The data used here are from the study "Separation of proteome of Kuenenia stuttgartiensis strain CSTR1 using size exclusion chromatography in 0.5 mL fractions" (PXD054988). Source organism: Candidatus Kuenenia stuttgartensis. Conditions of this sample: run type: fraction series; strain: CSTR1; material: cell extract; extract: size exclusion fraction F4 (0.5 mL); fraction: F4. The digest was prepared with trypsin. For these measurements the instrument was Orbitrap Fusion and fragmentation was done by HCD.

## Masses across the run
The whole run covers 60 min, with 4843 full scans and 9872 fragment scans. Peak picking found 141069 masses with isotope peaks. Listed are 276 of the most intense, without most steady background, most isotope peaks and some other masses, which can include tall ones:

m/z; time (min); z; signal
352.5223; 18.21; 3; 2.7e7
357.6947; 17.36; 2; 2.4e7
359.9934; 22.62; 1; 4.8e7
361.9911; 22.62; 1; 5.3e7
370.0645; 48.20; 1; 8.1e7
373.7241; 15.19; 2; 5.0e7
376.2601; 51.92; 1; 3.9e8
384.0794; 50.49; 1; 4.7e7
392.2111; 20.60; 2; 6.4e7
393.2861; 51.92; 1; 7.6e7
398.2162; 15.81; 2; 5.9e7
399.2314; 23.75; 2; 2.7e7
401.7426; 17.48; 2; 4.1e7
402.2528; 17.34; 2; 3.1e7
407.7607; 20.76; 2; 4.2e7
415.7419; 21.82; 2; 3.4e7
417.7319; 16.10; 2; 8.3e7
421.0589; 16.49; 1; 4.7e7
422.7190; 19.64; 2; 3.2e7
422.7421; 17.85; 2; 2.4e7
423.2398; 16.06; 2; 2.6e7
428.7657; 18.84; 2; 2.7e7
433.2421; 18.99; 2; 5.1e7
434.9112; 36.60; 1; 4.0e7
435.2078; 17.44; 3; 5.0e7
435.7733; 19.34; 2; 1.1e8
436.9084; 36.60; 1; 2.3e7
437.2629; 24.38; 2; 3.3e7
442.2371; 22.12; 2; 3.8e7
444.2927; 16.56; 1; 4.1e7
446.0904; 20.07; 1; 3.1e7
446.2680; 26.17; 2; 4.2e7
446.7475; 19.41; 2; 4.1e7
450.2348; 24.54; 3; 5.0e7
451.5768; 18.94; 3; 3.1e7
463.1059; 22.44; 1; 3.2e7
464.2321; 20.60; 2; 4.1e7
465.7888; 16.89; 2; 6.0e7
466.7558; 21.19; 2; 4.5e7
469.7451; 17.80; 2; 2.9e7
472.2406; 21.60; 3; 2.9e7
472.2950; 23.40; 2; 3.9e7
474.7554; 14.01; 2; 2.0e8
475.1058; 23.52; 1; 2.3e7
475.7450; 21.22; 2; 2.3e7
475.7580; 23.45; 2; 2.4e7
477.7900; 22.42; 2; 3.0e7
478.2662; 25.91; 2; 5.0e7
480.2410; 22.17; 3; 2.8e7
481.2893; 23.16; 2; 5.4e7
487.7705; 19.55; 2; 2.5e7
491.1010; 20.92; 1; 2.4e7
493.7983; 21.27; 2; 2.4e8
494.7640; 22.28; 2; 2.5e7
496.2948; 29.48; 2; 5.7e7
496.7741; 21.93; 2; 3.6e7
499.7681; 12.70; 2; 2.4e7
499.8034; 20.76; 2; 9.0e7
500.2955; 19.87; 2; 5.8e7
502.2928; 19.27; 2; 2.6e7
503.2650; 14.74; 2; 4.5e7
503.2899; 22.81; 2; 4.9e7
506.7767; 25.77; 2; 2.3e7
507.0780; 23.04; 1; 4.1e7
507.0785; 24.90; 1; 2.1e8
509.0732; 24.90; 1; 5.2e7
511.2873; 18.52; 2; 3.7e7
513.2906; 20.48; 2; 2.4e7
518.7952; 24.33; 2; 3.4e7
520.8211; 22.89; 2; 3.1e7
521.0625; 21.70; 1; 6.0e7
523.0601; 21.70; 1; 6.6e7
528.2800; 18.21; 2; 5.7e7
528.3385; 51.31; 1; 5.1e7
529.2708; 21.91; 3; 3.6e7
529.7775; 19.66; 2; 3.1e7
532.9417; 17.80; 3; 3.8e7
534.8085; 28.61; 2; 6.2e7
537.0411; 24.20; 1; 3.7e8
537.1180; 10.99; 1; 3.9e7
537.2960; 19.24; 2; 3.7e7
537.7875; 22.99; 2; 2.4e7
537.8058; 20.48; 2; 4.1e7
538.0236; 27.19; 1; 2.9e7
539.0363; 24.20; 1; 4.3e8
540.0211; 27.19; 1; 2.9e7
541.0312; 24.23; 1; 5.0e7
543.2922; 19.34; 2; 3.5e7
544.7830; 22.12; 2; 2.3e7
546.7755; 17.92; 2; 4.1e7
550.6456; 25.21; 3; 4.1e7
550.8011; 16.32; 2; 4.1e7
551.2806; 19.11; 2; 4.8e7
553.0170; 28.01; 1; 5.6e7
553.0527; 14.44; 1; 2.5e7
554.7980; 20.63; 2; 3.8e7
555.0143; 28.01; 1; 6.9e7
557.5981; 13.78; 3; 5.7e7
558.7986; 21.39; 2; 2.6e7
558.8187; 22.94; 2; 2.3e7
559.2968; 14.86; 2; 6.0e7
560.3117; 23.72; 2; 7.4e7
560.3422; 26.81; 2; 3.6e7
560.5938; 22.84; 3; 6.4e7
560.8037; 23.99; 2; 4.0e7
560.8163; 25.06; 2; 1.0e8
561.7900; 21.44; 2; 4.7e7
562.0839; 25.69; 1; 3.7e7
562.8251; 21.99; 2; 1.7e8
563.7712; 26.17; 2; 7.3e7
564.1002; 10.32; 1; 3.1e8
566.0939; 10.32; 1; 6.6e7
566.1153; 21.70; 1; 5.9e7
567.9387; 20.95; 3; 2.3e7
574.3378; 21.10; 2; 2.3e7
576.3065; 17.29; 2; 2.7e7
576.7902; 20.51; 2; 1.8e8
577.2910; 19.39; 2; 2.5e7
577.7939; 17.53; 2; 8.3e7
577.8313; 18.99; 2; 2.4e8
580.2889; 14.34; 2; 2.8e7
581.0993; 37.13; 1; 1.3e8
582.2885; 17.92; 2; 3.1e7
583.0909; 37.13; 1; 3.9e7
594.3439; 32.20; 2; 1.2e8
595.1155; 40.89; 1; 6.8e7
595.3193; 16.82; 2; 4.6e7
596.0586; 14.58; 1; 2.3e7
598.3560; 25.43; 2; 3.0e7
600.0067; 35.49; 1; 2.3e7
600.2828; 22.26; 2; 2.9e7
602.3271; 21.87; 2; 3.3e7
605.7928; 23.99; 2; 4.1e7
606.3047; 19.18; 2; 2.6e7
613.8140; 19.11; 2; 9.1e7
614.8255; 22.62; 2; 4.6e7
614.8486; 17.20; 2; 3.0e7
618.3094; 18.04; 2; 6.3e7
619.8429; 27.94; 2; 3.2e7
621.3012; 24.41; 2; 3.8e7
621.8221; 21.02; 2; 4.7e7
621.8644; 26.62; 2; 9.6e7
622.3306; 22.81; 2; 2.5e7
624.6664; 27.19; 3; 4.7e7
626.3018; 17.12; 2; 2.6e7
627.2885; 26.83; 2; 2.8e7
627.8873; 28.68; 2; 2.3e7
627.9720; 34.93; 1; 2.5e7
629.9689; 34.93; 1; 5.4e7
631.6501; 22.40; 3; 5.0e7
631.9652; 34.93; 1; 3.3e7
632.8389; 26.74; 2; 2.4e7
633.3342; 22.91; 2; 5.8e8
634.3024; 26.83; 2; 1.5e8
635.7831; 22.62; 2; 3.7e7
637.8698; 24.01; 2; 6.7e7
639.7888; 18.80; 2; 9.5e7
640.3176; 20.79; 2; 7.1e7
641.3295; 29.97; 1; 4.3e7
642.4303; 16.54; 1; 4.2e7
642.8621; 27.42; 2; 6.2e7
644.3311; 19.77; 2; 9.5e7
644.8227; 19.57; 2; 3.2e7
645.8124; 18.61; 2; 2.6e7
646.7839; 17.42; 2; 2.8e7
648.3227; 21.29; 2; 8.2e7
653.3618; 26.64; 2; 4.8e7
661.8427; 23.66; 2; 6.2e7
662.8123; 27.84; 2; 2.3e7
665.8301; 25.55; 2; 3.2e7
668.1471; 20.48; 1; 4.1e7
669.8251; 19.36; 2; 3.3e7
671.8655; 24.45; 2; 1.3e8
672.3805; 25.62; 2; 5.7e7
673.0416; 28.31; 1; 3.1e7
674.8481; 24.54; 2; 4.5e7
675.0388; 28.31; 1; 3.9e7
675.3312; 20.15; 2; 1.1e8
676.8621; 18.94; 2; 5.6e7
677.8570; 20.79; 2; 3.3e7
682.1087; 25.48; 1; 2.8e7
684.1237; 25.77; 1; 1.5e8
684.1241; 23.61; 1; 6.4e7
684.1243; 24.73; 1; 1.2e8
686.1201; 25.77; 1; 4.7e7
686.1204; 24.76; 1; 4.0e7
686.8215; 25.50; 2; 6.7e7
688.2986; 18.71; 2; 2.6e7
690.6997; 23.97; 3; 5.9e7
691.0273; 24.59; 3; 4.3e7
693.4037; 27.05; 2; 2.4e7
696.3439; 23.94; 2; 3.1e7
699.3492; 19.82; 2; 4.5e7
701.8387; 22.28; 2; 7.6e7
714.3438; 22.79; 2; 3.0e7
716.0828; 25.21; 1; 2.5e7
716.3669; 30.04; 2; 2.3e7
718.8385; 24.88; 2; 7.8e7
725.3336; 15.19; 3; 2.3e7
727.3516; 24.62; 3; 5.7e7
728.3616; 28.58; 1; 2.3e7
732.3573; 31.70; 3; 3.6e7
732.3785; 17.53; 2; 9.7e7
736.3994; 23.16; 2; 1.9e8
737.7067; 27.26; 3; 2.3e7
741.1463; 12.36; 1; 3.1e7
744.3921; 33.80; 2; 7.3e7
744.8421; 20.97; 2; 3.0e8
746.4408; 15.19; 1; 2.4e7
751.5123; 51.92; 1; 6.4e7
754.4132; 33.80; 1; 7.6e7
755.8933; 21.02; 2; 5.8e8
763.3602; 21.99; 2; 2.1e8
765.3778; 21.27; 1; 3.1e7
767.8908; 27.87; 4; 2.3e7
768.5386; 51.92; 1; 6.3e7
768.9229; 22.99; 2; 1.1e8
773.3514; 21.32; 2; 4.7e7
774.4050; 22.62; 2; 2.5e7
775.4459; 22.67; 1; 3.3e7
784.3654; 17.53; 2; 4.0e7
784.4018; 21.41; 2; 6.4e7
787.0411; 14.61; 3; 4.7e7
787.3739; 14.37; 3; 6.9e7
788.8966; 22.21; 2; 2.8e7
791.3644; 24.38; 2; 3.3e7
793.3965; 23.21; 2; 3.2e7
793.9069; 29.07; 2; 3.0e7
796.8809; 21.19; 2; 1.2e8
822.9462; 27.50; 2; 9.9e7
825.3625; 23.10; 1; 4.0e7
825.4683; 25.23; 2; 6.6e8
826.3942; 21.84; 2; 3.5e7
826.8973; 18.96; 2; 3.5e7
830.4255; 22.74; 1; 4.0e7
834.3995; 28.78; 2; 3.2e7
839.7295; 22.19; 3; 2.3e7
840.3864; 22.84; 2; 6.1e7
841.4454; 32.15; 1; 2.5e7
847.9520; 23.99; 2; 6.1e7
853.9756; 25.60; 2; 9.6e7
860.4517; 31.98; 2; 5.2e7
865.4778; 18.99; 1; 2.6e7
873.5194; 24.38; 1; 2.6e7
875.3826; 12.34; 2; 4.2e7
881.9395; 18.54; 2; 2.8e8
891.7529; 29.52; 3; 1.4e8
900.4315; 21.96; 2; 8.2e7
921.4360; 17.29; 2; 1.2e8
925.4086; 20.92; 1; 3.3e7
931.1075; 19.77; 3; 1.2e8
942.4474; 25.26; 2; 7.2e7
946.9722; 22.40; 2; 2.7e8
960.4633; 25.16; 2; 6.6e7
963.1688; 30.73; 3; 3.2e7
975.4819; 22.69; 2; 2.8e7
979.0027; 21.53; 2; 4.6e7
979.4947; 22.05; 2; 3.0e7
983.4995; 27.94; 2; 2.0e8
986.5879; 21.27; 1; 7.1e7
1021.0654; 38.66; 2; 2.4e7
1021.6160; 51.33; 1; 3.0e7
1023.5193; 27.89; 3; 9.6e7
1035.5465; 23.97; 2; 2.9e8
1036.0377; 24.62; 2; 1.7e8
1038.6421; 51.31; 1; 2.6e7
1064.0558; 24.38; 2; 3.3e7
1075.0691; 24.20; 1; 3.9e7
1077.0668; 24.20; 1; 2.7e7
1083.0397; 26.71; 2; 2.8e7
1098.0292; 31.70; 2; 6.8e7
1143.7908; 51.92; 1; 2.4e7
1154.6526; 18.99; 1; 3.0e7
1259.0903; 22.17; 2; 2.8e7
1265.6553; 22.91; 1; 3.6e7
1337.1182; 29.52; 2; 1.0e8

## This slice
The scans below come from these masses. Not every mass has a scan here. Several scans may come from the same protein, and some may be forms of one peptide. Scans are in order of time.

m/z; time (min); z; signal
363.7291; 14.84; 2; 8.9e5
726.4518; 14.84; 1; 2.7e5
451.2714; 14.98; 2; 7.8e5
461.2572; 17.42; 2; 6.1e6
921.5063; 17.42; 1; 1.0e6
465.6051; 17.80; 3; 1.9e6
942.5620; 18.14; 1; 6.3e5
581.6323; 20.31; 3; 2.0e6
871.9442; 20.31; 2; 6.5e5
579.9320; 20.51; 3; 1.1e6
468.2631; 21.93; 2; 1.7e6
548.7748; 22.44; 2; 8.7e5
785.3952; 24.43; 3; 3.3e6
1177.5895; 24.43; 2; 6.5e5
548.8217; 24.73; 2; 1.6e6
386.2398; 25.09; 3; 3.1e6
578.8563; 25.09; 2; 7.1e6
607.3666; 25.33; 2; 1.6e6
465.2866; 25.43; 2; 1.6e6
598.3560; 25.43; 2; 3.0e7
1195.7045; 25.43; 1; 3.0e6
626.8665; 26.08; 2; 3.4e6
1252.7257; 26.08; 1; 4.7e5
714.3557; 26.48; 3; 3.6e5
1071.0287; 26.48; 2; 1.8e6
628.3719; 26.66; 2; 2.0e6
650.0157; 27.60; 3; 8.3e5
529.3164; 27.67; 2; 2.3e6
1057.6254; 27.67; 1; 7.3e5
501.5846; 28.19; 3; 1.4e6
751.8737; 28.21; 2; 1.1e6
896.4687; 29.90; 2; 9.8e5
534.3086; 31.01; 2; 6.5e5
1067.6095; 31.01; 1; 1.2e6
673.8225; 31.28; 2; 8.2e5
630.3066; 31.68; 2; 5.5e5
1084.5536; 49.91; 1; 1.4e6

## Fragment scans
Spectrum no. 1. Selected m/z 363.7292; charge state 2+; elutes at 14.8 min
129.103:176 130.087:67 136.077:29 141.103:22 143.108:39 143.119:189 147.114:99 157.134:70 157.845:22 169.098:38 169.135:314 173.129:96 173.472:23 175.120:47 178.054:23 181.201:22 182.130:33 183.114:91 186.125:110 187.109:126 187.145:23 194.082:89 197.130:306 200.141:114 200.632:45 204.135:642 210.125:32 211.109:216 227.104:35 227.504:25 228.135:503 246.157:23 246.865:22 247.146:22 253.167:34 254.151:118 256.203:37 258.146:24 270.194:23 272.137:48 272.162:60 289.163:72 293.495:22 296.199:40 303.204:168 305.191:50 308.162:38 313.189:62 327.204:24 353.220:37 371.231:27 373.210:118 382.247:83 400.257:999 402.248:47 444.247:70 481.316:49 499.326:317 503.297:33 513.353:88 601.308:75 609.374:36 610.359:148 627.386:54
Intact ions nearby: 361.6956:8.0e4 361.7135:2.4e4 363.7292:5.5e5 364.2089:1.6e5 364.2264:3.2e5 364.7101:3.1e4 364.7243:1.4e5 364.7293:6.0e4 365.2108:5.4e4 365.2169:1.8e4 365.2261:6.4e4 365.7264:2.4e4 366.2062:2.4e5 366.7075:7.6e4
Putative IDs:
1. VQVPVGK (prob. 99%)
Peaks accounted for: 147.114 (y1), 204.135 (y2), 303.204 (y3), 400.257 (y4), 200.632 (y4^2), 499.326 (y5), 627.386 (y6), 228.135 (b2), 327.204 (b3), 129.103 (y1-18), 130.087 (y1-17), 186.125 (y2-18), 187.109 (y2-17), 382.247 (y4-18), 610.359 (y6-17), 210.125 (b2-18), 211.109 (b2-17), 200.141 (a2), 169.135 (int(VP-28)), 197.130 (int(VP)), 254.151 (int(PVG)), 296.199 (int(VPV)), 353.220 (int(VPVG))

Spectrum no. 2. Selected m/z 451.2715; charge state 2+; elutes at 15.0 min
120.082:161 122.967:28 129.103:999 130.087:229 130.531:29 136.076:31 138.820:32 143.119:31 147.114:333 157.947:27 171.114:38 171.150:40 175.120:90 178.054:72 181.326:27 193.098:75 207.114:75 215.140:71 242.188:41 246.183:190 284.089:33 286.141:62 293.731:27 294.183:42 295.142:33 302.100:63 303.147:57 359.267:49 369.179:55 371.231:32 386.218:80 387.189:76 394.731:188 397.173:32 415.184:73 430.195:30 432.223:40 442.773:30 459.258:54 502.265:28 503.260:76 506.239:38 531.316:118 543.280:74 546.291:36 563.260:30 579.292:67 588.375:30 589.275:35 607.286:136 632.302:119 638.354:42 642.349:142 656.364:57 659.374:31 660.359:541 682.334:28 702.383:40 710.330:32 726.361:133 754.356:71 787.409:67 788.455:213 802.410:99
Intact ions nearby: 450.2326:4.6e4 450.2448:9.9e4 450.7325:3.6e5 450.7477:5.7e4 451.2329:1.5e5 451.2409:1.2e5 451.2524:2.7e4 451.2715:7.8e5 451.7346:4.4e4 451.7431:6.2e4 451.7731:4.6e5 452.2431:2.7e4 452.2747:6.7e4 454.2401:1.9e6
Putative IDs:
1. IKEGDIVK (prob. 99%)
Peaks accounted for: 147.114 (y1), 246.183 (y2), 359.267 (y3), 531.316 (y5), 660.359 (y6), 788.455 (y7), 394.731 (y7^2), 242.188 (b2), 371.231 (b3), 543.280 (b5), 656.364 (b6), 129.103 (y1-18), 130.087 (y1-17), 642.349 (y6-18), 386.218 (y7-17^2), 638.354 (b6-18), 284.089 (int(EGD-18)), 286.141 (int(GDI)), 302.100 (int(EGD)), 415.184 (int(EGDI)), 430.195 (int(KEGD))
Apparently also in the isolation window: VGIEAGAER [z=2] - 175.120 (y1), 432.223 (y4), 503.260 (y5), 632.302 (y6), 802.410 (y8)

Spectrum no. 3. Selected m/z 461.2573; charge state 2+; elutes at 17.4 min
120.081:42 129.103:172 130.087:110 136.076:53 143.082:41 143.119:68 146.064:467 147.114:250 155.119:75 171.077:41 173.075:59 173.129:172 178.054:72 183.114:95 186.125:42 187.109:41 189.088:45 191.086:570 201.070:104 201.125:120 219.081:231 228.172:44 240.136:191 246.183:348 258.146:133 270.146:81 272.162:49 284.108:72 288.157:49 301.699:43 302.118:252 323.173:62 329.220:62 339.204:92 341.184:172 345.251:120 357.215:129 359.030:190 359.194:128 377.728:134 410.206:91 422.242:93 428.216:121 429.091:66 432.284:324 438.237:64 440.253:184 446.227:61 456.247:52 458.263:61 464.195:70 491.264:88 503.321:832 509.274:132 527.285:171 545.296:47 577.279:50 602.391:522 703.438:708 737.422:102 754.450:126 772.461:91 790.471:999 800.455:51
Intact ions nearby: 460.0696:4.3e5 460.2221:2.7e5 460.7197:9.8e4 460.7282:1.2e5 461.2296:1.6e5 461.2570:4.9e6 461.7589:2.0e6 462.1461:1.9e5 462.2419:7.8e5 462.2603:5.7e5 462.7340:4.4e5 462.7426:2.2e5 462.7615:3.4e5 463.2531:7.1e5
Putative IDs:
1. MSTVASVVK (prob. 99%)
Peaks accounted for: 147.114 (y1), 246.183 (y2), 345.251 (y3), 432.284 (y4), 503.321 (y5), 602.391 (y6), 301.699 (y6^2), 703.438 (y7), 790.471 (y8), 219.081 (b2), 129.103 (y1-18), 130.087 (y1-17), 228.172 (y2-18), 772.461 (y8-18), 201.070 (b2-18), 302.118 (b3-18), 191.086 (a2), 171.077 (int(ST-18)), 173.129 (int(TV-28)), 183.114 (int(TV-18)), 187.109 (int(SV)), 189.088 (int(ST)), 201.125 (int(TV)), 240.136 (int(VAS-18)), 258.146 (int(VAS)), 270.146 (int(STV-18)), 272.162 (int(TVA)), 288.157 (int(STV)), 357.215 (int(VASV)), 359.194 (int(STVA))

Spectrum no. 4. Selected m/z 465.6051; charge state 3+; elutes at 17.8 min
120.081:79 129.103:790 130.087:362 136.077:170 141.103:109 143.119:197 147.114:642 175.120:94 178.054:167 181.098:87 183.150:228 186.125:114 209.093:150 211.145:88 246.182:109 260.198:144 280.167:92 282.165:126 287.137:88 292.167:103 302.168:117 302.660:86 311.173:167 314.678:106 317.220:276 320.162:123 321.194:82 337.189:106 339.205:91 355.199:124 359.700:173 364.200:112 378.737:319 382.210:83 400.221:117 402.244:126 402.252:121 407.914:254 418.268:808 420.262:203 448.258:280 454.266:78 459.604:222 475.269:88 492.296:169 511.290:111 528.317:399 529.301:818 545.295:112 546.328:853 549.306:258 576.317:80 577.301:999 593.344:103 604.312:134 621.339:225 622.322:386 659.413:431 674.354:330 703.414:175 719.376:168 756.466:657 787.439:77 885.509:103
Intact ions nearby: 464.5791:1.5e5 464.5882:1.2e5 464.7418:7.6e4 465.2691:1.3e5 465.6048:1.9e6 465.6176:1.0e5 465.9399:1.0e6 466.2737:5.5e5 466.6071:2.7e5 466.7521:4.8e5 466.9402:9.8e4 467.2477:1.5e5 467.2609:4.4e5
Putative IDs:
1. [Carbamidomethyl]-QPVKEPLQTGIK (prob. 45%)
2. none of these (prob. 55%)
Peaks accounted for: 147.114 (y1), 260.198 (y2), 317.220 (y3), 418.268 (y4), 546.328 (y5), 659.413 (y6), 756.466 (y7), 378.737 (y7^2), 885.509 (y8), 382.210 (b3), 129.103 (y1-18), 130.087 (y1-17), 528.317 (y5-18), 529.301 (y5-17), 364.200 (b3-18), 492.296 (b4-18), 621.339 (b5-18), 622.322 (b5-17), 311.173 (b5-18^2), 719.376 (b6-17), 359.700 (b6-18^2), 459.604 (precursor-18^3), 183.150 (int(PL-28)), 211.145 (int(PL)), 287.137 (int(QTG)), 337.189 (int(KEP-18)), 339.205 (int(PLQ)), 355.199 (int(KEP)), 400.221 (int(LQTG)), 454.266 (int(PVKE))

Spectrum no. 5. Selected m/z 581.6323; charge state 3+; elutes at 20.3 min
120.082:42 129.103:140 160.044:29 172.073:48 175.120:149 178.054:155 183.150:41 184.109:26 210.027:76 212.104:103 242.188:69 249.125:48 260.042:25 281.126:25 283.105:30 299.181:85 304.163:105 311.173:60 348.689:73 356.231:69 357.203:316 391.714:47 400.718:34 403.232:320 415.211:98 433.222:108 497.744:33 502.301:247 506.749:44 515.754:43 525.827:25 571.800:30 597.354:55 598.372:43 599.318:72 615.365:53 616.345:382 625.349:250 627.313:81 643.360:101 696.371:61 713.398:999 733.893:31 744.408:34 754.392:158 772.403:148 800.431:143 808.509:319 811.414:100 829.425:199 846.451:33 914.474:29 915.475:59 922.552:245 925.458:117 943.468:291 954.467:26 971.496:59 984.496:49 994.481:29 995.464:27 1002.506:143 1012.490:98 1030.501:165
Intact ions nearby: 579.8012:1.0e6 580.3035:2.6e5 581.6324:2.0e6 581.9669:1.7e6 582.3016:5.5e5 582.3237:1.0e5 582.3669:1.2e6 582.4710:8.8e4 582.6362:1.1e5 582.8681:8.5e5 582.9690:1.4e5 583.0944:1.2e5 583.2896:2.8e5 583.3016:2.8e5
Putative IDs:
1. EFRPIEGNSPNVVER (prob. 99%)
Peaks accounted for: 175.120 (y1), 304.163 (y2), 403.232 (y3), 502.301 (y4), 616.345 (y5), 713.398 (y6), 357.203 (y6^2), 800.431 (y7), 400.718 (y7^2), 914.474 (y8), 971.496 (y9), 733.893 (y13^2), 433.222 (b3), 643.360 (b5), 772.403 (b6), 829.425 (b7), 943.468 (b8), 1030.501 (b9), 515.754 (b9^2), 599.318 (y5-17), 696.371 (y6-17), 348.689 (y6-17^2), 391.714 (y7-18^2), 954.467 (y9-17), 625.349 (b5-18), 754.392 (b6-18), 811.414 (b7-18), 925.458 (b8-18), 1012.490 (b9-18), 506.749 (b9-18^2), 249.125 (a2), 615.365 (a5), 744.408 (a6), 915.475 (a8), 1002.506 (a9), 172.073 (int(GN)), 184.109 (int(PN-28)), 212.104 (int(PN)), 311.173 (int(PNV)), 120.082 (imm(F))

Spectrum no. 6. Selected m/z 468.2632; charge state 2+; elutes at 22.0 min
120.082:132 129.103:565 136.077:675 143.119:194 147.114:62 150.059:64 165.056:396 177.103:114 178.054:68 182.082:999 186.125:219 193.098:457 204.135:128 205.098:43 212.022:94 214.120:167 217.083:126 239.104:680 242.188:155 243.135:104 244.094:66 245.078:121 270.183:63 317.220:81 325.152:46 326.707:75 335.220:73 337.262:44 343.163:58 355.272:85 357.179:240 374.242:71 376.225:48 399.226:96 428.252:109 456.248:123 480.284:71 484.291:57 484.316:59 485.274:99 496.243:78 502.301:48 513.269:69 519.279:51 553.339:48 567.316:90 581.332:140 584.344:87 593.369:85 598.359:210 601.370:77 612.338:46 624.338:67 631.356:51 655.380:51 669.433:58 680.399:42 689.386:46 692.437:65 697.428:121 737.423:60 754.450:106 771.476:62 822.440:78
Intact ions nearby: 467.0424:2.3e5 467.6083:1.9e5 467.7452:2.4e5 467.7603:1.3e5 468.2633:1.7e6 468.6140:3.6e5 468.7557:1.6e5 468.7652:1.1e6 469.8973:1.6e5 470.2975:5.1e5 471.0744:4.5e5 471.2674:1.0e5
Putative IDs:
1. LKLENVGY (prob. 99%)
Peaks accounted for: 182.082 (y1), 239.104 (y2), 822.440 (y7), 242.188 (b2), 355.272 (b3), 484.316 (b4), 598.359 (b5), 697.428 (b6), 754.450 (b7), 337.262 (b3-18), 581.332 (b5-17), 680.399 (b6-17), 737.423 (b7-17), 669.433 (a6), 325.152 (int(ENV-18)), 343.163 (int(ENV)), 357.179 (int(LEN)), 456.248 (int(LENV)), 485.274 (int(KLEN)), 136.077 (imm(Y))

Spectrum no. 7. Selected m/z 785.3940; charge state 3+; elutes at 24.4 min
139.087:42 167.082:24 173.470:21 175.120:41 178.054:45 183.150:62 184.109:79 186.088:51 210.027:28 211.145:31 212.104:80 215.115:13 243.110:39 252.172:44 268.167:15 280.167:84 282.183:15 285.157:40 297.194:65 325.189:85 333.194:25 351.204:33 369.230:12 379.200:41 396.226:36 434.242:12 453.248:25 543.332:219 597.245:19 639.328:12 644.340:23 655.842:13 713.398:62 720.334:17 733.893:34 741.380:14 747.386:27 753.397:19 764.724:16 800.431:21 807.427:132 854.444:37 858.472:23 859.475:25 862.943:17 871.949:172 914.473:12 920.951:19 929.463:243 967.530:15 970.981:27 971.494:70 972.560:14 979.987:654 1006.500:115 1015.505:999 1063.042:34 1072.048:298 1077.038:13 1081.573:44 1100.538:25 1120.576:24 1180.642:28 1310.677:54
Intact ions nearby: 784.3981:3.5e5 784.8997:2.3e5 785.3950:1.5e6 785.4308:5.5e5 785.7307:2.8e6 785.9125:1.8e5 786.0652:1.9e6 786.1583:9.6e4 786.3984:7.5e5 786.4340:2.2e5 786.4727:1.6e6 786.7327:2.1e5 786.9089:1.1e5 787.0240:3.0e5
Against scan 5, the neutral mass is about 611.29 Da heavier. Shared peaks include scan 5's y1, y6, y7, y8, y9 and y13^2.
Putative IDs:
1. [Carbamidomethyl]-GPIATDEFRPIEGNSPNVVER (prob. 85%)
2. none of these (prob. 15%)
Peaks accounted for: 175.120 (y1), 713.398 (y6), 800.431 (y7), 914.473 (y8), 971.494 (y9), 1100.538 (y10), 1310.677 (y12), 655.842 (y12^2), 733.893 (y13^2), 807.427 (y14^2), 871.949 (y15^2), 929.463 (y16^2), 979.987 (y17^2), 1015.505 (y18^2), 1072.048 (y19^2), 1120.576 (y20^2), 747.386 (y20^3), 212.104 (b2), 325.189 (b3), 396.226 (b4), 862.943 (y15-18^2), 920.951 (y16-17^2), 970.981 (y17-18^2), 1006.500 (y18-18^2), 1063.042 (y19-18^2), 184.109 (a2), 297.194 (a3), 183.150 (int(PI-28)), 211.145 (int(PI)), 282.183 (int(PIA))

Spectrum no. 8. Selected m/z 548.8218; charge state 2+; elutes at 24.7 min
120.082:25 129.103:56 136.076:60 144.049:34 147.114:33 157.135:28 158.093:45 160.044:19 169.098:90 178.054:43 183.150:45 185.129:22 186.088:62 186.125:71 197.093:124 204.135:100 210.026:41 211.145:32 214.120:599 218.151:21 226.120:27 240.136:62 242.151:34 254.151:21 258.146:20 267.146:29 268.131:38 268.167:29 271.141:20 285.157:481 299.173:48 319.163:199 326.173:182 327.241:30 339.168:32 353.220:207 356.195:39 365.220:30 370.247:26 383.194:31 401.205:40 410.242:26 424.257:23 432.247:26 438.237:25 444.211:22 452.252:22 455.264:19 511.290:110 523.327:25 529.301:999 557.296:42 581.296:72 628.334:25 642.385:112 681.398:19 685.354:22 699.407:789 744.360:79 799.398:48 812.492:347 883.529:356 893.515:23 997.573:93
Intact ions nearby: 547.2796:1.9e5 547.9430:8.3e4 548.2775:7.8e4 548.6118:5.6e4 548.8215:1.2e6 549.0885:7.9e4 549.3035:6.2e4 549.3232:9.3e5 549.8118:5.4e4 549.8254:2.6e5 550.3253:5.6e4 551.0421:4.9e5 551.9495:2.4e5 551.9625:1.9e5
Putative IDs:
1. VNALGLPIDGK (prob. 99%)
Peaks accounted for: 147.114 (y1), 204.135 (y2), 319.163 (y3), 432.247 (y4), 529.301 (y5), 642.385 (y6), 699.407 (y7), 812.492 (y8), 883.529 (y9), 997.573 (y10), 214.120 (b2), 285.157 (b3), 455.264 (b5), 893.515 (b9), 129.103 (y1-18), 511.290 (y5-18), 681.398 (y7-18), 197.093 (b2-17), 267.146 (b3-18), 268.131 (b3-17), 438.237 (b5-17), 186.125 (a2), 157.135 (int(AL-28)), 158.093 (int(NA-28)), 183.150 (int(LP-28)), 185.129 (int(AL)), 186.088 (int(NA)), 211.145 (int(LP)), 242.151 (int(ALG)), 268.167 (int(GLP)), 299.173 (int(NAL)), 326.173 (int(PID)), 356.195 (int(NALG)), 383.194 (int(PIDG))

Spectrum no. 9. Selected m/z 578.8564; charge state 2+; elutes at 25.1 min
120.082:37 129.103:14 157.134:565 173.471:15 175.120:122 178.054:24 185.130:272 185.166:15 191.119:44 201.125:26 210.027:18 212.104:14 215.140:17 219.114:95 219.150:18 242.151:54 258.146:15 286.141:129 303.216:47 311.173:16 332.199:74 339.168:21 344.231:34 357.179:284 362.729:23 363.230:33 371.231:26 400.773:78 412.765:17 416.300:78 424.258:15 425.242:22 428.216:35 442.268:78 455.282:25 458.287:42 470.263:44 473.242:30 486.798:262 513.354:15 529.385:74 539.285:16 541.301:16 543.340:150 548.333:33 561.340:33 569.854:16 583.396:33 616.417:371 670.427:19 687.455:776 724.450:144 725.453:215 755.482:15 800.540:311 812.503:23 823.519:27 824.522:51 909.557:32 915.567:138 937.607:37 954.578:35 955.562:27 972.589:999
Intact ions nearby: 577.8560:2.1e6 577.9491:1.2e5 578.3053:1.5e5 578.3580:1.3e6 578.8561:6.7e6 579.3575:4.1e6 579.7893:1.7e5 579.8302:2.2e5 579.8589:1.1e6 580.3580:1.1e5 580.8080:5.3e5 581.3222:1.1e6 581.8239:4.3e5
Putative IDs:
1. ALGDIASIIKR (prob. 99%)
Peaks accounted for: 175.120 (y1), 303.216 (y2), 416.300 (y3), 529.385 (y4), 616.417 (y5), 687.455 (y6), 344.231 (y6^2), 800.540 (y7), 400.773 (y7^2), 915.567 (y8), 458.287 (y8^2), 972.589 (y9), 486.798 (y9^2), 543.340 (y10^2), 185.130 (b2), 242.151 (b3), 357.179 (b4), 470.263 (b5), 541.301 (b6), 670.427 (y6-17), 954.578 (y9-18), 955.562 (y9-17), 339.168 (b4-18), 157.134 (a2), 442.268 (a5), 569.854 (precursor-18^2), 201.125 (int(SI)), 286.141 (int(LGD))
Apparently also in the isolation window: AFIVPNPLKR [z=2] - 219.114 (b2), 332.199 (b3), 513.354 (y4), 724.450 (y6), 823.519 (y7)

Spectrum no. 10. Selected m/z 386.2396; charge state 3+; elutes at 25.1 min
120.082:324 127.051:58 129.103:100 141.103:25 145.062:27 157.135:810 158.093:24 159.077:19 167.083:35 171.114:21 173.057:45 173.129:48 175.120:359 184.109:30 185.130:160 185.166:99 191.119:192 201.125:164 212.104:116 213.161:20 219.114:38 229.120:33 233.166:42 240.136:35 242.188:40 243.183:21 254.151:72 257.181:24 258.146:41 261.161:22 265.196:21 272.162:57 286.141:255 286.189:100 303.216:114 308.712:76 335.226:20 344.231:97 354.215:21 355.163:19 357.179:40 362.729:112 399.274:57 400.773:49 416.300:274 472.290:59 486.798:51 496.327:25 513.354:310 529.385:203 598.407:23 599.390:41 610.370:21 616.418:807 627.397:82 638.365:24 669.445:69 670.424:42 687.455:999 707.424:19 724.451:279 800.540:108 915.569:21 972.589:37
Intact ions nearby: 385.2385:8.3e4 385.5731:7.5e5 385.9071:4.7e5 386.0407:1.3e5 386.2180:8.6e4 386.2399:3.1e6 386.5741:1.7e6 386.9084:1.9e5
Same neutral mass as scan 9, at another charge and at about the same time. Shared peaks include that scan's y5, y6, y6^2, y7, y7^2, y8, y9 and y9^2.
Putative IDs:
1. ALGDIASIIKR (prob. 99%)
Peaks accounted for: 175.120 (y1), 303.216 (y2), 416.300 (y3), 529.385 (y4), 265.196 (y4^2), 616.418 (y5), 308.712 (y5^2), 687.455 (y6), 344.231 (y6^2), 800.540 (y7), 400.773 (y7^2), 915.569 (y8), 972.589 (y9), 486.798 (y9^2), 185.130 (b2), 357.179 (b4), 158.093 (y1-17), 286.189 (y2-17), 399.274 (y3-17), 598.407 (y5-18), 599.390 (y5-17), 669.445 (y6-18), 670.424 (y6-17), 335.226 (y6-18^2), 157.135 (a2), 145.062 (int(GD-28)), 159.077 (int(AS)), 171.114 (int(LG)), 173.057 (int(GD)), 173.129 (int(SI-28)), 201.125 (int(SI)), 229.120 (int(DI)), 242.188 (int(IK)), 254.151 (int(IAS-18)), 272.162 (int(IAS)), 286.141 (int(LGD))

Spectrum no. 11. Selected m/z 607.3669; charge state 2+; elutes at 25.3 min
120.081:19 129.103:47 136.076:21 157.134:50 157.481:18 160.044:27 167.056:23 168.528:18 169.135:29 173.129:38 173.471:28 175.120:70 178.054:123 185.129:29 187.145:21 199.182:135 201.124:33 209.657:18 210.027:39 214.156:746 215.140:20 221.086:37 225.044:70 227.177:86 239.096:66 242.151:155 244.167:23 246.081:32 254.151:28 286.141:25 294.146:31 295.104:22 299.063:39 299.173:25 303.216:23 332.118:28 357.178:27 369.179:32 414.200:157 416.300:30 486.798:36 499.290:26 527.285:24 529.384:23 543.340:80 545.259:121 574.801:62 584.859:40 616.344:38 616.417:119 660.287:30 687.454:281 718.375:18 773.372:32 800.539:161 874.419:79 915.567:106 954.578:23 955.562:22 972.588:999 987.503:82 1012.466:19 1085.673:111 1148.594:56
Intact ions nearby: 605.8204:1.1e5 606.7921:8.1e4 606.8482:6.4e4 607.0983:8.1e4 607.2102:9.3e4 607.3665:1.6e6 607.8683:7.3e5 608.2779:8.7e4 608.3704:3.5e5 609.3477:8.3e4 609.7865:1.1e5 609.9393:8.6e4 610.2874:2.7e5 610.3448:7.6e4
Compared with scan 9, this peptide measures about 57.02 Da heavier. The peaks in common include scan 9's y4, y5, y6, y7, y8, y9, y9^2 and y10^2. Moved by the same mass: that scan's b2 to 242.151, b3 to 299.173, b4 to 414.200, b5 to 527.285.
Putative IDs:
1. [Carbamidomethyl]-ALGDIASIIKR (prob. 70%)
2. none of these (prob. 30%)
Peaks accounted for: 175.120 (y1), 303.216 (y2), 416.300 (y3), 529.384 (y4), 616.417 (y5), 687.454 (y6), 800.539 (y7), 915.567 (y8), 972.588 (y9), 486.798 (y9^2), 1085.673 (y10), 543.340 (y10^2), 242.151 (b2), 299.173 (b3), 414.200 (b4), 527.285 (b5), 954.578 (y9-18), 955.562 (y9-17), 214.156 (a2), 499.290 (a5), 157.134 (int(IA-28)), 173.129 (int(SI-28)), 185.129 (int(IA)), 199.182 (int(II-28)), 201.124 (int(SI)), 227.177 (int(II)), 286.141 (int(LGD)), 357.178 (int(GDIA))

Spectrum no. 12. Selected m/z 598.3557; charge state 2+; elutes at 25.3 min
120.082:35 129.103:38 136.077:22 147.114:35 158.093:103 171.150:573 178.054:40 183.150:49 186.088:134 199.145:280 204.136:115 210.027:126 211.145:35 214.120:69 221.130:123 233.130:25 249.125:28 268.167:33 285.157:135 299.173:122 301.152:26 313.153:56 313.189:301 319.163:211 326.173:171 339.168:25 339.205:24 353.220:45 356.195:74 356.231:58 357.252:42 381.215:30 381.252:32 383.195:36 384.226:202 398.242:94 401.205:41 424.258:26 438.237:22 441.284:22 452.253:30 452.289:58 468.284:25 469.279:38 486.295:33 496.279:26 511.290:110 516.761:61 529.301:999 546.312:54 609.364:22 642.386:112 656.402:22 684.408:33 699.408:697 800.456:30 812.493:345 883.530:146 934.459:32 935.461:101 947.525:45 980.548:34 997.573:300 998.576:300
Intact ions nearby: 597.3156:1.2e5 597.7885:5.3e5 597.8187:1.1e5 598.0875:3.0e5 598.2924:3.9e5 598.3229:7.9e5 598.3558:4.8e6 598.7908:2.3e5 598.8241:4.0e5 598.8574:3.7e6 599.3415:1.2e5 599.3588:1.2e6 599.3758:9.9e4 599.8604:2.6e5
Relative to scan 8, this peptide measures about 99.07 Da heavier. Shared peaks include scan 8's y2, y3, y5, y6, y7, y8, y9 and y10. Shifted by that mass: that scan's b2 to 313.189 (b3 here), b3 to 384.226 (b4 here).
Putative IDs:
1. VVNALGLPIDGK (prob. 99%)
Peaks accounted for: 147.114 (y1), 204.136 (y2), 319.163 (y3), 529.301 (y5), 642.386 (y6), 699.408 (y7), 812.493 (y8), 883.530 (y9), 997.573 (y10), 199.145 (b2), 313.189 (b3), 384.226 (b4), 129.103 (y1-18), 301.152 (y3-18), 511.290 (y5-18), 980.548 (y10-17), 171.150 (a2), 356.231 (a4), 158.093 (int(NA-28)), 183.150 (int(LP-28)), 186.088 (int(NA)), 211.145 (int(LP)), 214.120 (int(VN)), 268.167 (int(GLP)), 285.157 (int(VNA)), 299.173 (int(NAL)), 326.173 (int(PID)), 356.195 (int(NALG)), 381.252 (int(LGLP)), 383.195 (int(PIDG)), 398.242 (int(VNAL)), 998.576 (y10 M+1)

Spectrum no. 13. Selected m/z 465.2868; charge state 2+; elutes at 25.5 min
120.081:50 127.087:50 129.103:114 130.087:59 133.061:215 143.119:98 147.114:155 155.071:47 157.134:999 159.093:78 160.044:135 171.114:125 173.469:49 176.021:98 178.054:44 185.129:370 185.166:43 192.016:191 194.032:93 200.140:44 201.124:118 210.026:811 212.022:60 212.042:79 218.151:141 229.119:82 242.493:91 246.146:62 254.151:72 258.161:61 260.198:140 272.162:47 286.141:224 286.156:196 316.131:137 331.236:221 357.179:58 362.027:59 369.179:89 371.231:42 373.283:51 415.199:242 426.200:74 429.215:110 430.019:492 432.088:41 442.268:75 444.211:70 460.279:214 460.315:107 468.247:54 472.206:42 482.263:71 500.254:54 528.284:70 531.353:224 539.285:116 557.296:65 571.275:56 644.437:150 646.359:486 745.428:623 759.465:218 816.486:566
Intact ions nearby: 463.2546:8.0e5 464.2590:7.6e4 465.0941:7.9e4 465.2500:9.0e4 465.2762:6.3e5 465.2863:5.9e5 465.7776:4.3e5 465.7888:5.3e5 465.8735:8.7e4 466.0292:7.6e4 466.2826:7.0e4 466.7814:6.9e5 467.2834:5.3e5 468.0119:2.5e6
Putative IDs:
1. LGDIASIIK (prob. 99%)
Peaks accounted for: 147.114 (y1), 260.198 (y2), 373.283 (y3), 460.315 (y4), 531.353 (y5), 644.437 (y6), 759.465 (y7), 816.486 (y8), 171.114 (b2), 286.141 (b3), 557.296 (b6), 129.103 (y1-18), 130.087 (y1-17), 371.231 (y7-18^2), 539.285 (b6-18), 143.119 (a2), 254.151 (int(IAS-18)), 272.162 (int(IAS)), 357.179 (int(GDIA))

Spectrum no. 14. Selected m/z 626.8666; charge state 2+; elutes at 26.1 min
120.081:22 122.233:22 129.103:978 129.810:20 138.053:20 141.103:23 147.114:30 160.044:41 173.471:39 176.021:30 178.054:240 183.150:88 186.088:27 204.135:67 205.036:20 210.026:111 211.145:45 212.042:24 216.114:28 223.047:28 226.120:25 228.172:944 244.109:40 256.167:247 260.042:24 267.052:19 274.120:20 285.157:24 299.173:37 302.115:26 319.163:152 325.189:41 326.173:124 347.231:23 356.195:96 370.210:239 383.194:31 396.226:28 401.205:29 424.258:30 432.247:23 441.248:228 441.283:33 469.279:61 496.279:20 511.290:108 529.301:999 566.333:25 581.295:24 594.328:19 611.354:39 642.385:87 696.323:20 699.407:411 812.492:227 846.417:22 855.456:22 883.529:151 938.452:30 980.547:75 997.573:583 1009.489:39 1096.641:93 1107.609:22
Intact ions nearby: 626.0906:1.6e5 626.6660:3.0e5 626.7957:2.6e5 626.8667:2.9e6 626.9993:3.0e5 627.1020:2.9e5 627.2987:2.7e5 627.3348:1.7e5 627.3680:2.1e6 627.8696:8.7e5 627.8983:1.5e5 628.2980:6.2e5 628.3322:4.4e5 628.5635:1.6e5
Against scan 12, this peptide measures about 57.02 Da heavier. The peaks in common include that scan's y2, y3, y5, y6, y7, y8, y9 and y10. Shifted by that mass: that scan's b2 to 256.167, b3 to 370.210, b4 to 441.248.
Putative IDs:
1. [Carbamidomethyl]-VVNALGLPIDGK (prob. 85%)
2. none of these (prob. 15%)
Peaks accounted for: 147.114 (y1), 204.135 (y2), 319.163 (y3), 432.247 (y4), 529.301 (y5), 642.385 (y6), 699.407 (y7), 812.492 (y8), 883.529 (y9), 997.573 (y10), 1096.641 (y11), 256.167 (b2), 370.210 (b3), 441.248 (b4), 611.354 (b6), 511.290 (y5-18), 980.547 (y10-17), 594.328 (b6-17), 129.103 (a1), 228.172 (a2), 183.150 (int(LP-28)), 186.088 (int(NA)), 211.145 (int(LP)), 285.157 (int(VNA)), 299.173 (int(NAL)), 326.173 (int(PID)), 356.195 (int(NALG)), 383.194 (int(PIDG))

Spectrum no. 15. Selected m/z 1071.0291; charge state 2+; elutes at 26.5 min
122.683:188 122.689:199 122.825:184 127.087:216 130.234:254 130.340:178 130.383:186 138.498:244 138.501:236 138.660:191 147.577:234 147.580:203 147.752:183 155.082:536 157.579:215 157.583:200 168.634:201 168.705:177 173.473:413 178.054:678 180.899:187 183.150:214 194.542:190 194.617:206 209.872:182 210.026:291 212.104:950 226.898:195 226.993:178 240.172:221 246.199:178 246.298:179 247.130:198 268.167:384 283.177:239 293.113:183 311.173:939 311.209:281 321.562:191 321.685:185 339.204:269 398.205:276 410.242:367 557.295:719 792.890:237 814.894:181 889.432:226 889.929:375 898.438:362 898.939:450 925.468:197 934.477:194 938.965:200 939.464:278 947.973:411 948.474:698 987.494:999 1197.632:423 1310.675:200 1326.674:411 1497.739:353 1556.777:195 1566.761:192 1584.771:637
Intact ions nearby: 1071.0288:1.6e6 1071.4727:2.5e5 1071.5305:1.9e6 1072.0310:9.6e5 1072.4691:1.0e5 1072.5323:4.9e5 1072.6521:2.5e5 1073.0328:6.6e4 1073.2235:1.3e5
Putative IDs:
1. GPIATDEFRPIEGNSPNVVE (prob. 99%)
Peaks accounted for: 247.130 (y2), 557.295 (y5), 1310.675 (y12), 155.082 (b2), 268.167 (b3), 339.204 (b4), 987.494 (b9), 1197.632 (b11), 1326.674 (b12), 1497.739 (b14), 1584.771 (b15), 792.890 (b15^2), 898.438 (b17^2), 947.973 (b18^2), 1566.761 (b15-18), 889.432 (b17-18^2), 889.929 (b17-17^2), 938.965 (b18-18^2), 939.464 (b18-17^2), 127.087 (a2), 240.172 (a3), 311.209 (a4), 1556.777 (a15), 311.173 (int(PNV)), 398.205 (int(SPNV)), 410.242 (int(PNVV)), 898.939 (b17^2 M+1), 948.474 (b18^2 M+1)

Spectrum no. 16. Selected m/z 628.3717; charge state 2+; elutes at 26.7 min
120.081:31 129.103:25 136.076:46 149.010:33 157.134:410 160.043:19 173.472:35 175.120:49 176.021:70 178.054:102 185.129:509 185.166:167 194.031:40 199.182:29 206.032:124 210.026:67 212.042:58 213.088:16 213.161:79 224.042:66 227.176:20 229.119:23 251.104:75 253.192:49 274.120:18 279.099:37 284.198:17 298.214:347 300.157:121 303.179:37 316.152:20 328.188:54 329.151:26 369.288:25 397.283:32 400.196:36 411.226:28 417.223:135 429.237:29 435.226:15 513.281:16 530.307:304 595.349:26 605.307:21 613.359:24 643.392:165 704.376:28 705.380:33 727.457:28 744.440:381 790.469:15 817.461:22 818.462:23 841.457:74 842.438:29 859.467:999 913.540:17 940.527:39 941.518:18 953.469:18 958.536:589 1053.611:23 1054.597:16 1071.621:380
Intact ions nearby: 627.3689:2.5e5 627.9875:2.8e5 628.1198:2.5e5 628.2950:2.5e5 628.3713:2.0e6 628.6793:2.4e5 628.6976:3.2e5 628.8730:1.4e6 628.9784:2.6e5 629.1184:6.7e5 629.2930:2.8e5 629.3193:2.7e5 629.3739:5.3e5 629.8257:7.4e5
Putative IDs:
1. AILVDTIINQR (prob. 99%)
Peaks accounted for: 175.120 (y1), 303.179 (y2), 417.223 (y3), 530.307 (y4), 643.392 (y5), 744.440 (y6), 859.467 (y7), 958.536 (y8), 1071.621 (y9), 185.129 (b2), 298.214 (b3), 397.283 (b4), 613.359 (b6), 400.196 (y3-17), 513.281 (y4-17), 841.457 (y7-18), 842.438 (y7-17), 940.527 (y8-18), 941.518 (y8-17), 1053.611 (y9-18), 1054.597 (y9-17), 595.349 (b6-18), 157.134 (a2), 369.288 (a4), 185.166 (int(LV-28)), 199.182 (int(IL-28)), 213.161 (int(LV)), 227.176 (int(IL)), 316.152 (int(VDT)), 328.188 (int(LVD)), 429.237 (int(LVDT))

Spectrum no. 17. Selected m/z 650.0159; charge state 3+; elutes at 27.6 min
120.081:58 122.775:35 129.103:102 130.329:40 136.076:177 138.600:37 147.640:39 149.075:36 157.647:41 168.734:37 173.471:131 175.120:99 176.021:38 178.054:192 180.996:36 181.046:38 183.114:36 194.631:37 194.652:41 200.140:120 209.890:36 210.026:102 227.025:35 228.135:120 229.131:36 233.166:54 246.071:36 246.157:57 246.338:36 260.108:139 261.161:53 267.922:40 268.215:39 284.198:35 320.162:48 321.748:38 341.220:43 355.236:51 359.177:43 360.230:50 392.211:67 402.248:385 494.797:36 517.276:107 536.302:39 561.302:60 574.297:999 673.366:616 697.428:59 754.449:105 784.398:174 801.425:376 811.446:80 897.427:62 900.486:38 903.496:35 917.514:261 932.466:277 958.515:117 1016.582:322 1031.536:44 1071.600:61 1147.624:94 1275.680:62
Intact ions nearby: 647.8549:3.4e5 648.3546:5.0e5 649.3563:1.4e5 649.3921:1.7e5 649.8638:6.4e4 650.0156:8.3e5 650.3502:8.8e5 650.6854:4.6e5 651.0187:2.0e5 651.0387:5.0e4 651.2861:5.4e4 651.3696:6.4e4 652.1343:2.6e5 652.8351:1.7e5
Putative IDs:
1. LKLENVGYVMQVGDGVAR (prob. 99%)
Peaks accounted for: 175.120 (y1), 246.157 (y2), 402.248 (y4), 517.276 (y5), 574.297 (y6), 673.366 (y7), 801.425 (y8), 932.466 (y9), 1031.536 (y10), 697.428 (b6), 754.449 (b7), 917.514 (b8), 1016.582 (b9), 1147.624 (b10), 1275.680 (b11), 229.131 (y2-17), 784.398 (y8-17), 392.211 (y8-18^2), 900.486 (b8-17), 200.140 (int(QV-28)), 228.135 (int(QV)), 260.108 (int(MQ)), 320.162 (int(VGY)), 359.177 (int(VMQ)), 136.076 (imm(Y))

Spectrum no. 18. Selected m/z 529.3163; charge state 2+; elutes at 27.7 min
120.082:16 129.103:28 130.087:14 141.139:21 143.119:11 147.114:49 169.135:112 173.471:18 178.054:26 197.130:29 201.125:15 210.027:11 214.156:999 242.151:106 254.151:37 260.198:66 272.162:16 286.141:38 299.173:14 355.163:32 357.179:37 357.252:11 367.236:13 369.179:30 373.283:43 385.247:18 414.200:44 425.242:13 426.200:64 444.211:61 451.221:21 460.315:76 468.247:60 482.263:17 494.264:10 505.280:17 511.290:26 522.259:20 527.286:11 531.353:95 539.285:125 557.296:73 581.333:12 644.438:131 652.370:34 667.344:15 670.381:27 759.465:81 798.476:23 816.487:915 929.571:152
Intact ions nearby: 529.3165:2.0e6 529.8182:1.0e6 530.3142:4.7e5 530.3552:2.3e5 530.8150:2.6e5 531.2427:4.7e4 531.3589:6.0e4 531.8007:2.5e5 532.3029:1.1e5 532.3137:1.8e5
Relative to scan 13, the neutral mass is about 128.06 Da heavier. Shared peaks include scan 13's y1, y2, y3, y4, y5, y6, y7 and y8. Shifted by that mass: scan 13's b2 to 299.173 (b3 here), b3 to 414.200 (b4 here).
Putative IDs:
1. [Carbamidomethyl]-ALGDIASIIK (prob. 85%)
2. none of these (prob. 15%)
Peaks accounted for: 147.114 (y1), 260.198 (y2), 373.283 (y3), 460.315 (y4), 531.353 (y5), 644.438 (y6), 759.465 (y7), 816.487 (y8), 929.571 (y9), 242.151 (b2), 299.173 (b3), 414.200 (b4), 527.286 (b5), 129.103 (y1-18), 130.087 (y1-17), 798.476 (y8-18), 667.344 (b7-18), 214.156 (a2), 201.125 (int(SI)), 254.151 (int(IAS-18)), 272.162 (int(IAS)), 286.141 (int(LGD)), 357.179 (int(GDIA)), 385.247 (int(IASI))

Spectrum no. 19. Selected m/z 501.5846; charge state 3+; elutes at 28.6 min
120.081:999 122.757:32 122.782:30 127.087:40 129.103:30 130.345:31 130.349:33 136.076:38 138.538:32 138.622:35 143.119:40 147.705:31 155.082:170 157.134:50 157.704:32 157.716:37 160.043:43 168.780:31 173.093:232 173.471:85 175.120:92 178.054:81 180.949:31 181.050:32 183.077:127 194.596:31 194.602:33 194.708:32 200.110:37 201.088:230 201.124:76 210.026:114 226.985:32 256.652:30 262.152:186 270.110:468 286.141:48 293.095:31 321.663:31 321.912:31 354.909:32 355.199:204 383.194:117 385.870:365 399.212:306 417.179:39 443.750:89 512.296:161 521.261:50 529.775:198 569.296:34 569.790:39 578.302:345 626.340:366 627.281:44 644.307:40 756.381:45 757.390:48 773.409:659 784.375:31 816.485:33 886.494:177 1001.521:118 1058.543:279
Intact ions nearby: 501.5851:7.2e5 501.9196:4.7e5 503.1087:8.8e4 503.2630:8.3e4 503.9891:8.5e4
Putative IDs:
1. EAFPGDIFNLHSR (prob. 99%)
Peaks accounted for: 175.120 (y1), 262.152 (y2), 399.212 (y3), 200.110 (y3^2), 512.296 (y4), 256.652 (y4^2), 626.340 (y5), 773.409 (y6), 886.494 (y7), 443.750 (y7^2), 1001.521 (y8), 1058.543 (y9), 529.775 (y9^2), 578.302 (y10^2), 385.870 (y10^3), 201.088 (b2), 756.381 (y6-17), 521.261 (y9-17^2), 569.296 (y10-18^2), 569.790 (y10-17^2), 183.077 (b2-18), 173.093 (a2), 127.087 (int(PG-28)), 155.082 (int(PG)), 270.110 (int(PGD)), 286.141 (int(GDI)), 383.194 (int(PGDI)), 417.179 (int(FPGD)), 644.307 (int(PGDIFN)), 120.081 (imm(F))

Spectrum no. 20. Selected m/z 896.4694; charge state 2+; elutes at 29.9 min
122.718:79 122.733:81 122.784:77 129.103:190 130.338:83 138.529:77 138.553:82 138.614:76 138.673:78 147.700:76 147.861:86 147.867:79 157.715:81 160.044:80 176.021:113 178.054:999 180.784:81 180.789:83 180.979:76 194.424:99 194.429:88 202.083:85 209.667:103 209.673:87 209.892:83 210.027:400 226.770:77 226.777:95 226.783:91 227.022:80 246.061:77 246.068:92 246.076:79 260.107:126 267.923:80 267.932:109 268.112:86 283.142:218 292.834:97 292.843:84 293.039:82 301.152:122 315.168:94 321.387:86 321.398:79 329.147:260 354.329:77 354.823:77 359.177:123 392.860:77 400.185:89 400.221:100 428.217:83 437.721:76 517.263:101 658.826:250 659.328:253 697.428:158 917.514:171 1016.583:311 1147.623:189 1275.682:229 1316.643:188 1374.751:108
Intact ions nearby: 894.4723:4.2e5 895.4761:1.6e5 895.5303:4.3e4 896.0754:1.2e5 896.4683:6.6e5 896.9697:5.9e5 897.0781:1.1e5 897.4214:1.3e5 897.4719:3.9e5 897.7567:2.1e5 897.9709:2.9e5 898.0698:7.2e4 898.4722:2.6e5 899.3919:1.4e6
Against scan 17, the neutral mass is about 156.10 Da lighter. Recurring here: scan 17's b6, b8, b9, b10 and b11. Shifted by that mass: scan 17's y7 to 517.263 (y6 here).
Putative IDs:
1. LKLENVGYVMQVGDGVA (prob. 90%)
Peaks accounted for: 517.263 (y6), 697.428 (b6), 917.514 (b8), 1016.583 (b9), 1147.623 (b10), 1275.682 (b11), 1374.751 (b12), 400.185 (y5-18)

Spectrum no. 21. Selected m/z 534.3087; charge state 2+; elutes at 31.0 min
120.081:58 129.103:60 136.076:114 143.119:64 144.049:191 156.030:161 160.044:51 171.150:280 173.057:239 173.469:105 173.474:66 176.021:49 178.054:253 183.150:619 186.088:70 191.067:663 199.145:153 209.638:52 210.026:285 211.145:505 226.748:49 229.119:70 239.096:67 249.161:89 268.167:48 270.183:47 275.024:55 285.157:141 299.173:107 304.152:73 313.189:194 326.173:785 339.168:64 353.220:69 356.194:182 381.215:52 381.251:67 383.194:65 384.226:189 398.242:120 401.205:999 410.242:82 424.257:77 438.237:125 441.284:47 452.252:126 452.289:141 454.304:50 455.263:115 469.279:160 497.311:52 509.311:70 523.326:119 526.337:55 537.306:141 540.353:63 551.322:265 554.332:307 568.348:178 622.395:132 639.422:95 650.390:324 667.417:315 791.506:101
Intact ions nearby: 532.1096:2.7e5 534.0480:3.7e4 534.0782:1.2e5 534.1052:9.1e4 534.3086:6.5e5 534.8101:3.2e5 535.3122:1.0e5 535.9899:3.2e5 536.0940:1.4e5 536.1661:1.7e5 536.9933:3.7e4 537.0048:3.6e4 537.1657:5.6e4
Against scan 12, the neutral mass is about 128.09 Da lighter. Recurring here: scan 12's b2, b3 and b4. Shifted by that mass: that scan's y3 to 191.067 (y2 here), y5 to 401.205 (y4 here).
Putative IDs:
1. VVNALGLPIDG (prob. 99%)
Peaks accounted for: 191.067 (y2), 304.152 (y3), 401.205 (y4), 199.145 (b2), 313.189 (b3), 384.226 (b4), 497.311 (b5), 554.332 (b6), 667.417 (b7), 173.057 (y2-18), 383.194 (y4-18), 537.306 (b6-17), 650.390 (b7-17), 171.150 (a2), 526.337 (a6), 639.422 (a7), 268.167 (int(GLP)), 285.157 (int(VNA)), 299.173 (int(NAL)), 326.173 (int(PID)), 356.194 (int(NALG)), 381.251 (int(LGLP)), 398.242 (int(VNAL))

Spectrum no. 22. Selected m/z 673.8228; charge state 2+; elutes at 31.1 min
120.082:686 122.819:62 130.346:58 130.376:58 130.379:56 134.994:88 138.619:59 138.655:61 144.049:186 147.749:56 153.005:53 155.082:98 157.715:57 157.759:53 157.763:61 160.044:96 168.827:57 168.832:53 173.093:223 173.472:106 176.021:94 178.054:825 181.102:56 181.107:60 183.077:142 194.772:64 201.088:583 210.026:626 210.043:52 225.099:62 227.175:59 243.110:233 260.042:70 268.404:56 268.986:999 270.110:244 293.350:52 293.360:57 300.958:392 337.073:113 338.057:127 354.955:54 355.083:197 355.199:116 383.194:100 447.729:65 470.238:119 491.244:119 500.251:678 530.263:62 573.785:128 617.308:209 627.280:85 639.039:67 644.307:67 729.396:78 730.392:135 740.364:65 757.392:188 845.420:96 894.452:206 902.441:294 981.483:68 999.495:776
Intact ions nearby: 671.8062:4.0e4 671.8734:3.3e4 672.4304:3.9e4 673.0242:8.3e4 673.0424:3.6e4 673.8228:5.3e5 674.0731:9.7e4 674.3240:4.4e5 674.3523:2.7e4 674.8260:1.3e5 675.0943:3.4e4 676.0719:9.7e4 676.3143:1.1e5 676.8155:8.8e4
Against scan 19, the neutral mass is about 156.10 Da lighter. Recurring here: that scan's b2. Shifted by that mass: scan 19's y3 to 243.110 (y2 here), y5 to 470.238 (y4 here), y6 to 617.308 (y5 here), y7 to 730.392 (y6 here), y8 to 845.420 (y7 here).
Putative IDs:
1. EAFPGDIFNLHS (prob. 99%)
Peaks accounted for: 243.110 (y2), 470.238 (y4), 617.308 (y5), 730.392 (y6), 845.420 (y7), 902.441 (y8), 999.495 (y9), 500.251 (y9^2), 573.785 (y10^2), 201.088 (b2), 225.099 (y2-18), 981.483 (y9-18), 491.244 (y9-18^2), 183.077 (b2-18), 173.093 (a2), 155.082 (int(PG)), 270.110 (int(PGD)), 383.194 (int(PGDI)), 530.263 (int(PGDIF)), 644.307 (int(PGDIFN)), 120.082 (imm(F))

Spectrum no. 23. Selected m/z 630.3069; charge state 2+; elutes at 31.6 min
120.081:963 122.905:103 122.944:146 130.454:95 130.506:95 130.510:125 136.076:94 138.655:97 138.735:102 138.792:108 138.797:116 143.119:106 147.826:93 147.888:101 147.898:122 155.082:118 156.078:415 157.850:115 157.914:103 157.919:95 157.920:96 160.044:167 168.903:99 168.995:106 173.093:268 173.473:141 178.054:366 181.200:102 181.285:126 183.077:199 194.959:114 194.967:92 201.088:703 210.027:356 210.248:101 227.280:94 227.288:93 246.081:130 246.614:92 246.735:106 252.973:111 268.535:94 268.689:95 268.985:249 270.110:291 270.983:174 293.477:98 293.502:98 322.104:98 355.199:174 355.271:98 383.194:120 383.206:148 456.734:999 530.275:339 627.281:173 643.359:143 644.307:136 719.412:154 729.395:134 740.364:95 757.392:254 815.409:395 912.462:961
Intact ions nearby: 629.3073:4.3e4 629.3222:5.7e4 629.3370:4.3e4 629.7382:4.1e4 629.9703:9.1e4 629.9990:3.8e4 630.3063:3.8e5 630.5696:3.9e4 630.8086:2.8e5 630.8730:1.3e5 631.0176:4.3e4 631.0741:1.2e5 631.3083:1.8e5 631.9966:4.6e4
Relative to scan 22, this peptide measures about 87.03 Da lighter. Shared peaks include that scan's b2. Moved by the same mass: scan 22's y2 to 156.078 (y1 here), y4 to 383.206 (y3 here), y5 to 530.275 (y4 here), y6 to 643.359 (y5 here), y8 to 815.409 (y7 here).
Putative IDs:
1. EAFPGDIFNLH (prob. 99%)
Peaks accounted for: 156.078 (y1), 383.206 (y3), 530.275 (y4), 643.359 (y5), 815.409 (y7), 912.462 (y8), 456.734 (y8^2), 201.088 (b2), 183.077 (b2-18), 173.093 (a2), 155.082 (int(PG)), 270.110 (int(PGD)), 383.194 (int(PGDI)), 644.307 (int(PGDIFN)), 120.081 (imm(F))

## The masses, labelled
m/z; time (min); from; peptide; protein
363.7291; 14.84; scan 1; VQVPVGK; atpA
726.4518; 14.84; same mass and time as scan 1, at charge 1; VQVPVGK; atpA
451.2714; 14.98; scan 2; IKEGDIVK; atpA
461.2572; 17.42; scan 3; MSTVASVVK; atpA
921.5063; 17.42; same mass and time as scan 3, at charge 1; MSTVASVVK; atpA
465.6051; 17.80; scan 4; [Carbamidomethyl]-QPVKEPLQTGIK (only a guess); atpA, if the peptide is right
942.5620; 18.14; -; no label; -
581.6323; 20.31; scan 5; EFRPIEGNSPNVVER; atpA
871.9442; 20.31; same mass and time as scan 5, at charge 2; EFRPIEGNSPNVVER; atpA
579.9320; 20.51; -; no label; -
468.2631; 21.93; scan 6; LKLENVGY; atpA
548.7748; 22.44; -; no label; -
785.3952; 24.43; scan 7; [Carbamidomethyl]-GPIATDEFRPIEGNSPNVVER; atpA
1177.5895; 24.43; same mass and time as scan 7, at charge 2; [Carbamidomethyl]-GPIATDEFRPIEGNSPNVVER; atpA
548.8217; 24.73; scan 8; VNALGLPIDGK; atpA
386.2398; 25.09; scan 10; ALGDIASIIKR; atpA
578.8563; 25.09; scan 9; ALGDIASIIKR; atpA
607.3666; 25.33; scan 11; [Carbamidomethyl]-ALGDIASIIKR (uncertain); atpA, if the peptide is right
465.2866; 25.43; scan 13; LGDIASIIK; atpA
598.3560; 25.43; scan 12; VVNALGLPIDGK; atpA
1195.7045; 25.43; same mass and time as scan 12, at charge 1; VVNALGLPIDGK; atpA
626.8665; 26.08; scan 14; [Carbamidomethyl]-VVNALGLPIDGK; atpA
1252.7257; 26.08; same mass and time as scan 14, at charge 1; [Carbamidomethyl]-VVNALGLPIDGK; atpA
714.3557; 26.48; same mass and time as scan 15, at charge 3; GPIATDEFRPIEGNSPNVVE; atpA
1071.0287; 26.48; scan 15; GPIATDEFRPIEGNSPNVVE; atpA
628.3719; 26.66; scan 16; AILVDTIINQR; atpA
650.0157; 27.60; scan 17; LKLENVGYVMQVGDGVAR; atpA
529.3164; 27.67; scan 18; [Carbamidomethyl]-ALGDIASIIK; atpA
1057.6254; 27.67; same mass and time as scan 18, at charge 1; [Carbamidomethyl]-ALGDIASIIK; atpA
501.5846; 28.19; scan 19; EAFPGDIFNLHSR; atpA
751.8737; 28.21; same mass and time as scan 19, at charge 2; EAFPGDIFNLHSR; atpA
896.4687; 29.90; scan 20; LKLENVGYVMQVGDGVA; atpA
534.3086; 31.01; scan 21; VVNALGLPIDG; atpA
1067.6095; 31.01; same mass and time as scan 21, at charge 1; VVNALGLPIDG; atpA
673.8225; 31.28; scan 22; EAFPGDIFNLHS; atpA
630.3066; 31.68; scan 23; EAFPGDIFNLH; atpA
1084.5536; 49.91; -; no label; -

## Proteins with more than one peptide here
- Scans 1, 2, 3, 5, 6, 7, 8, 9, 10, 12, 13, 14, 15, 16, 17, 18, 19, 20, 21, 22 and 23: 19 peptides of ATP synthase subunit alpha (atpA, Q1Q3H2, Kuenenia stuttgartiensis). These scans cover residues 4-14, 23-40, 82-89, 95-101, 107-139, 177-187, 202-210 and 284-296 of its 504 residues. Scans 4 and 11 may belong here too.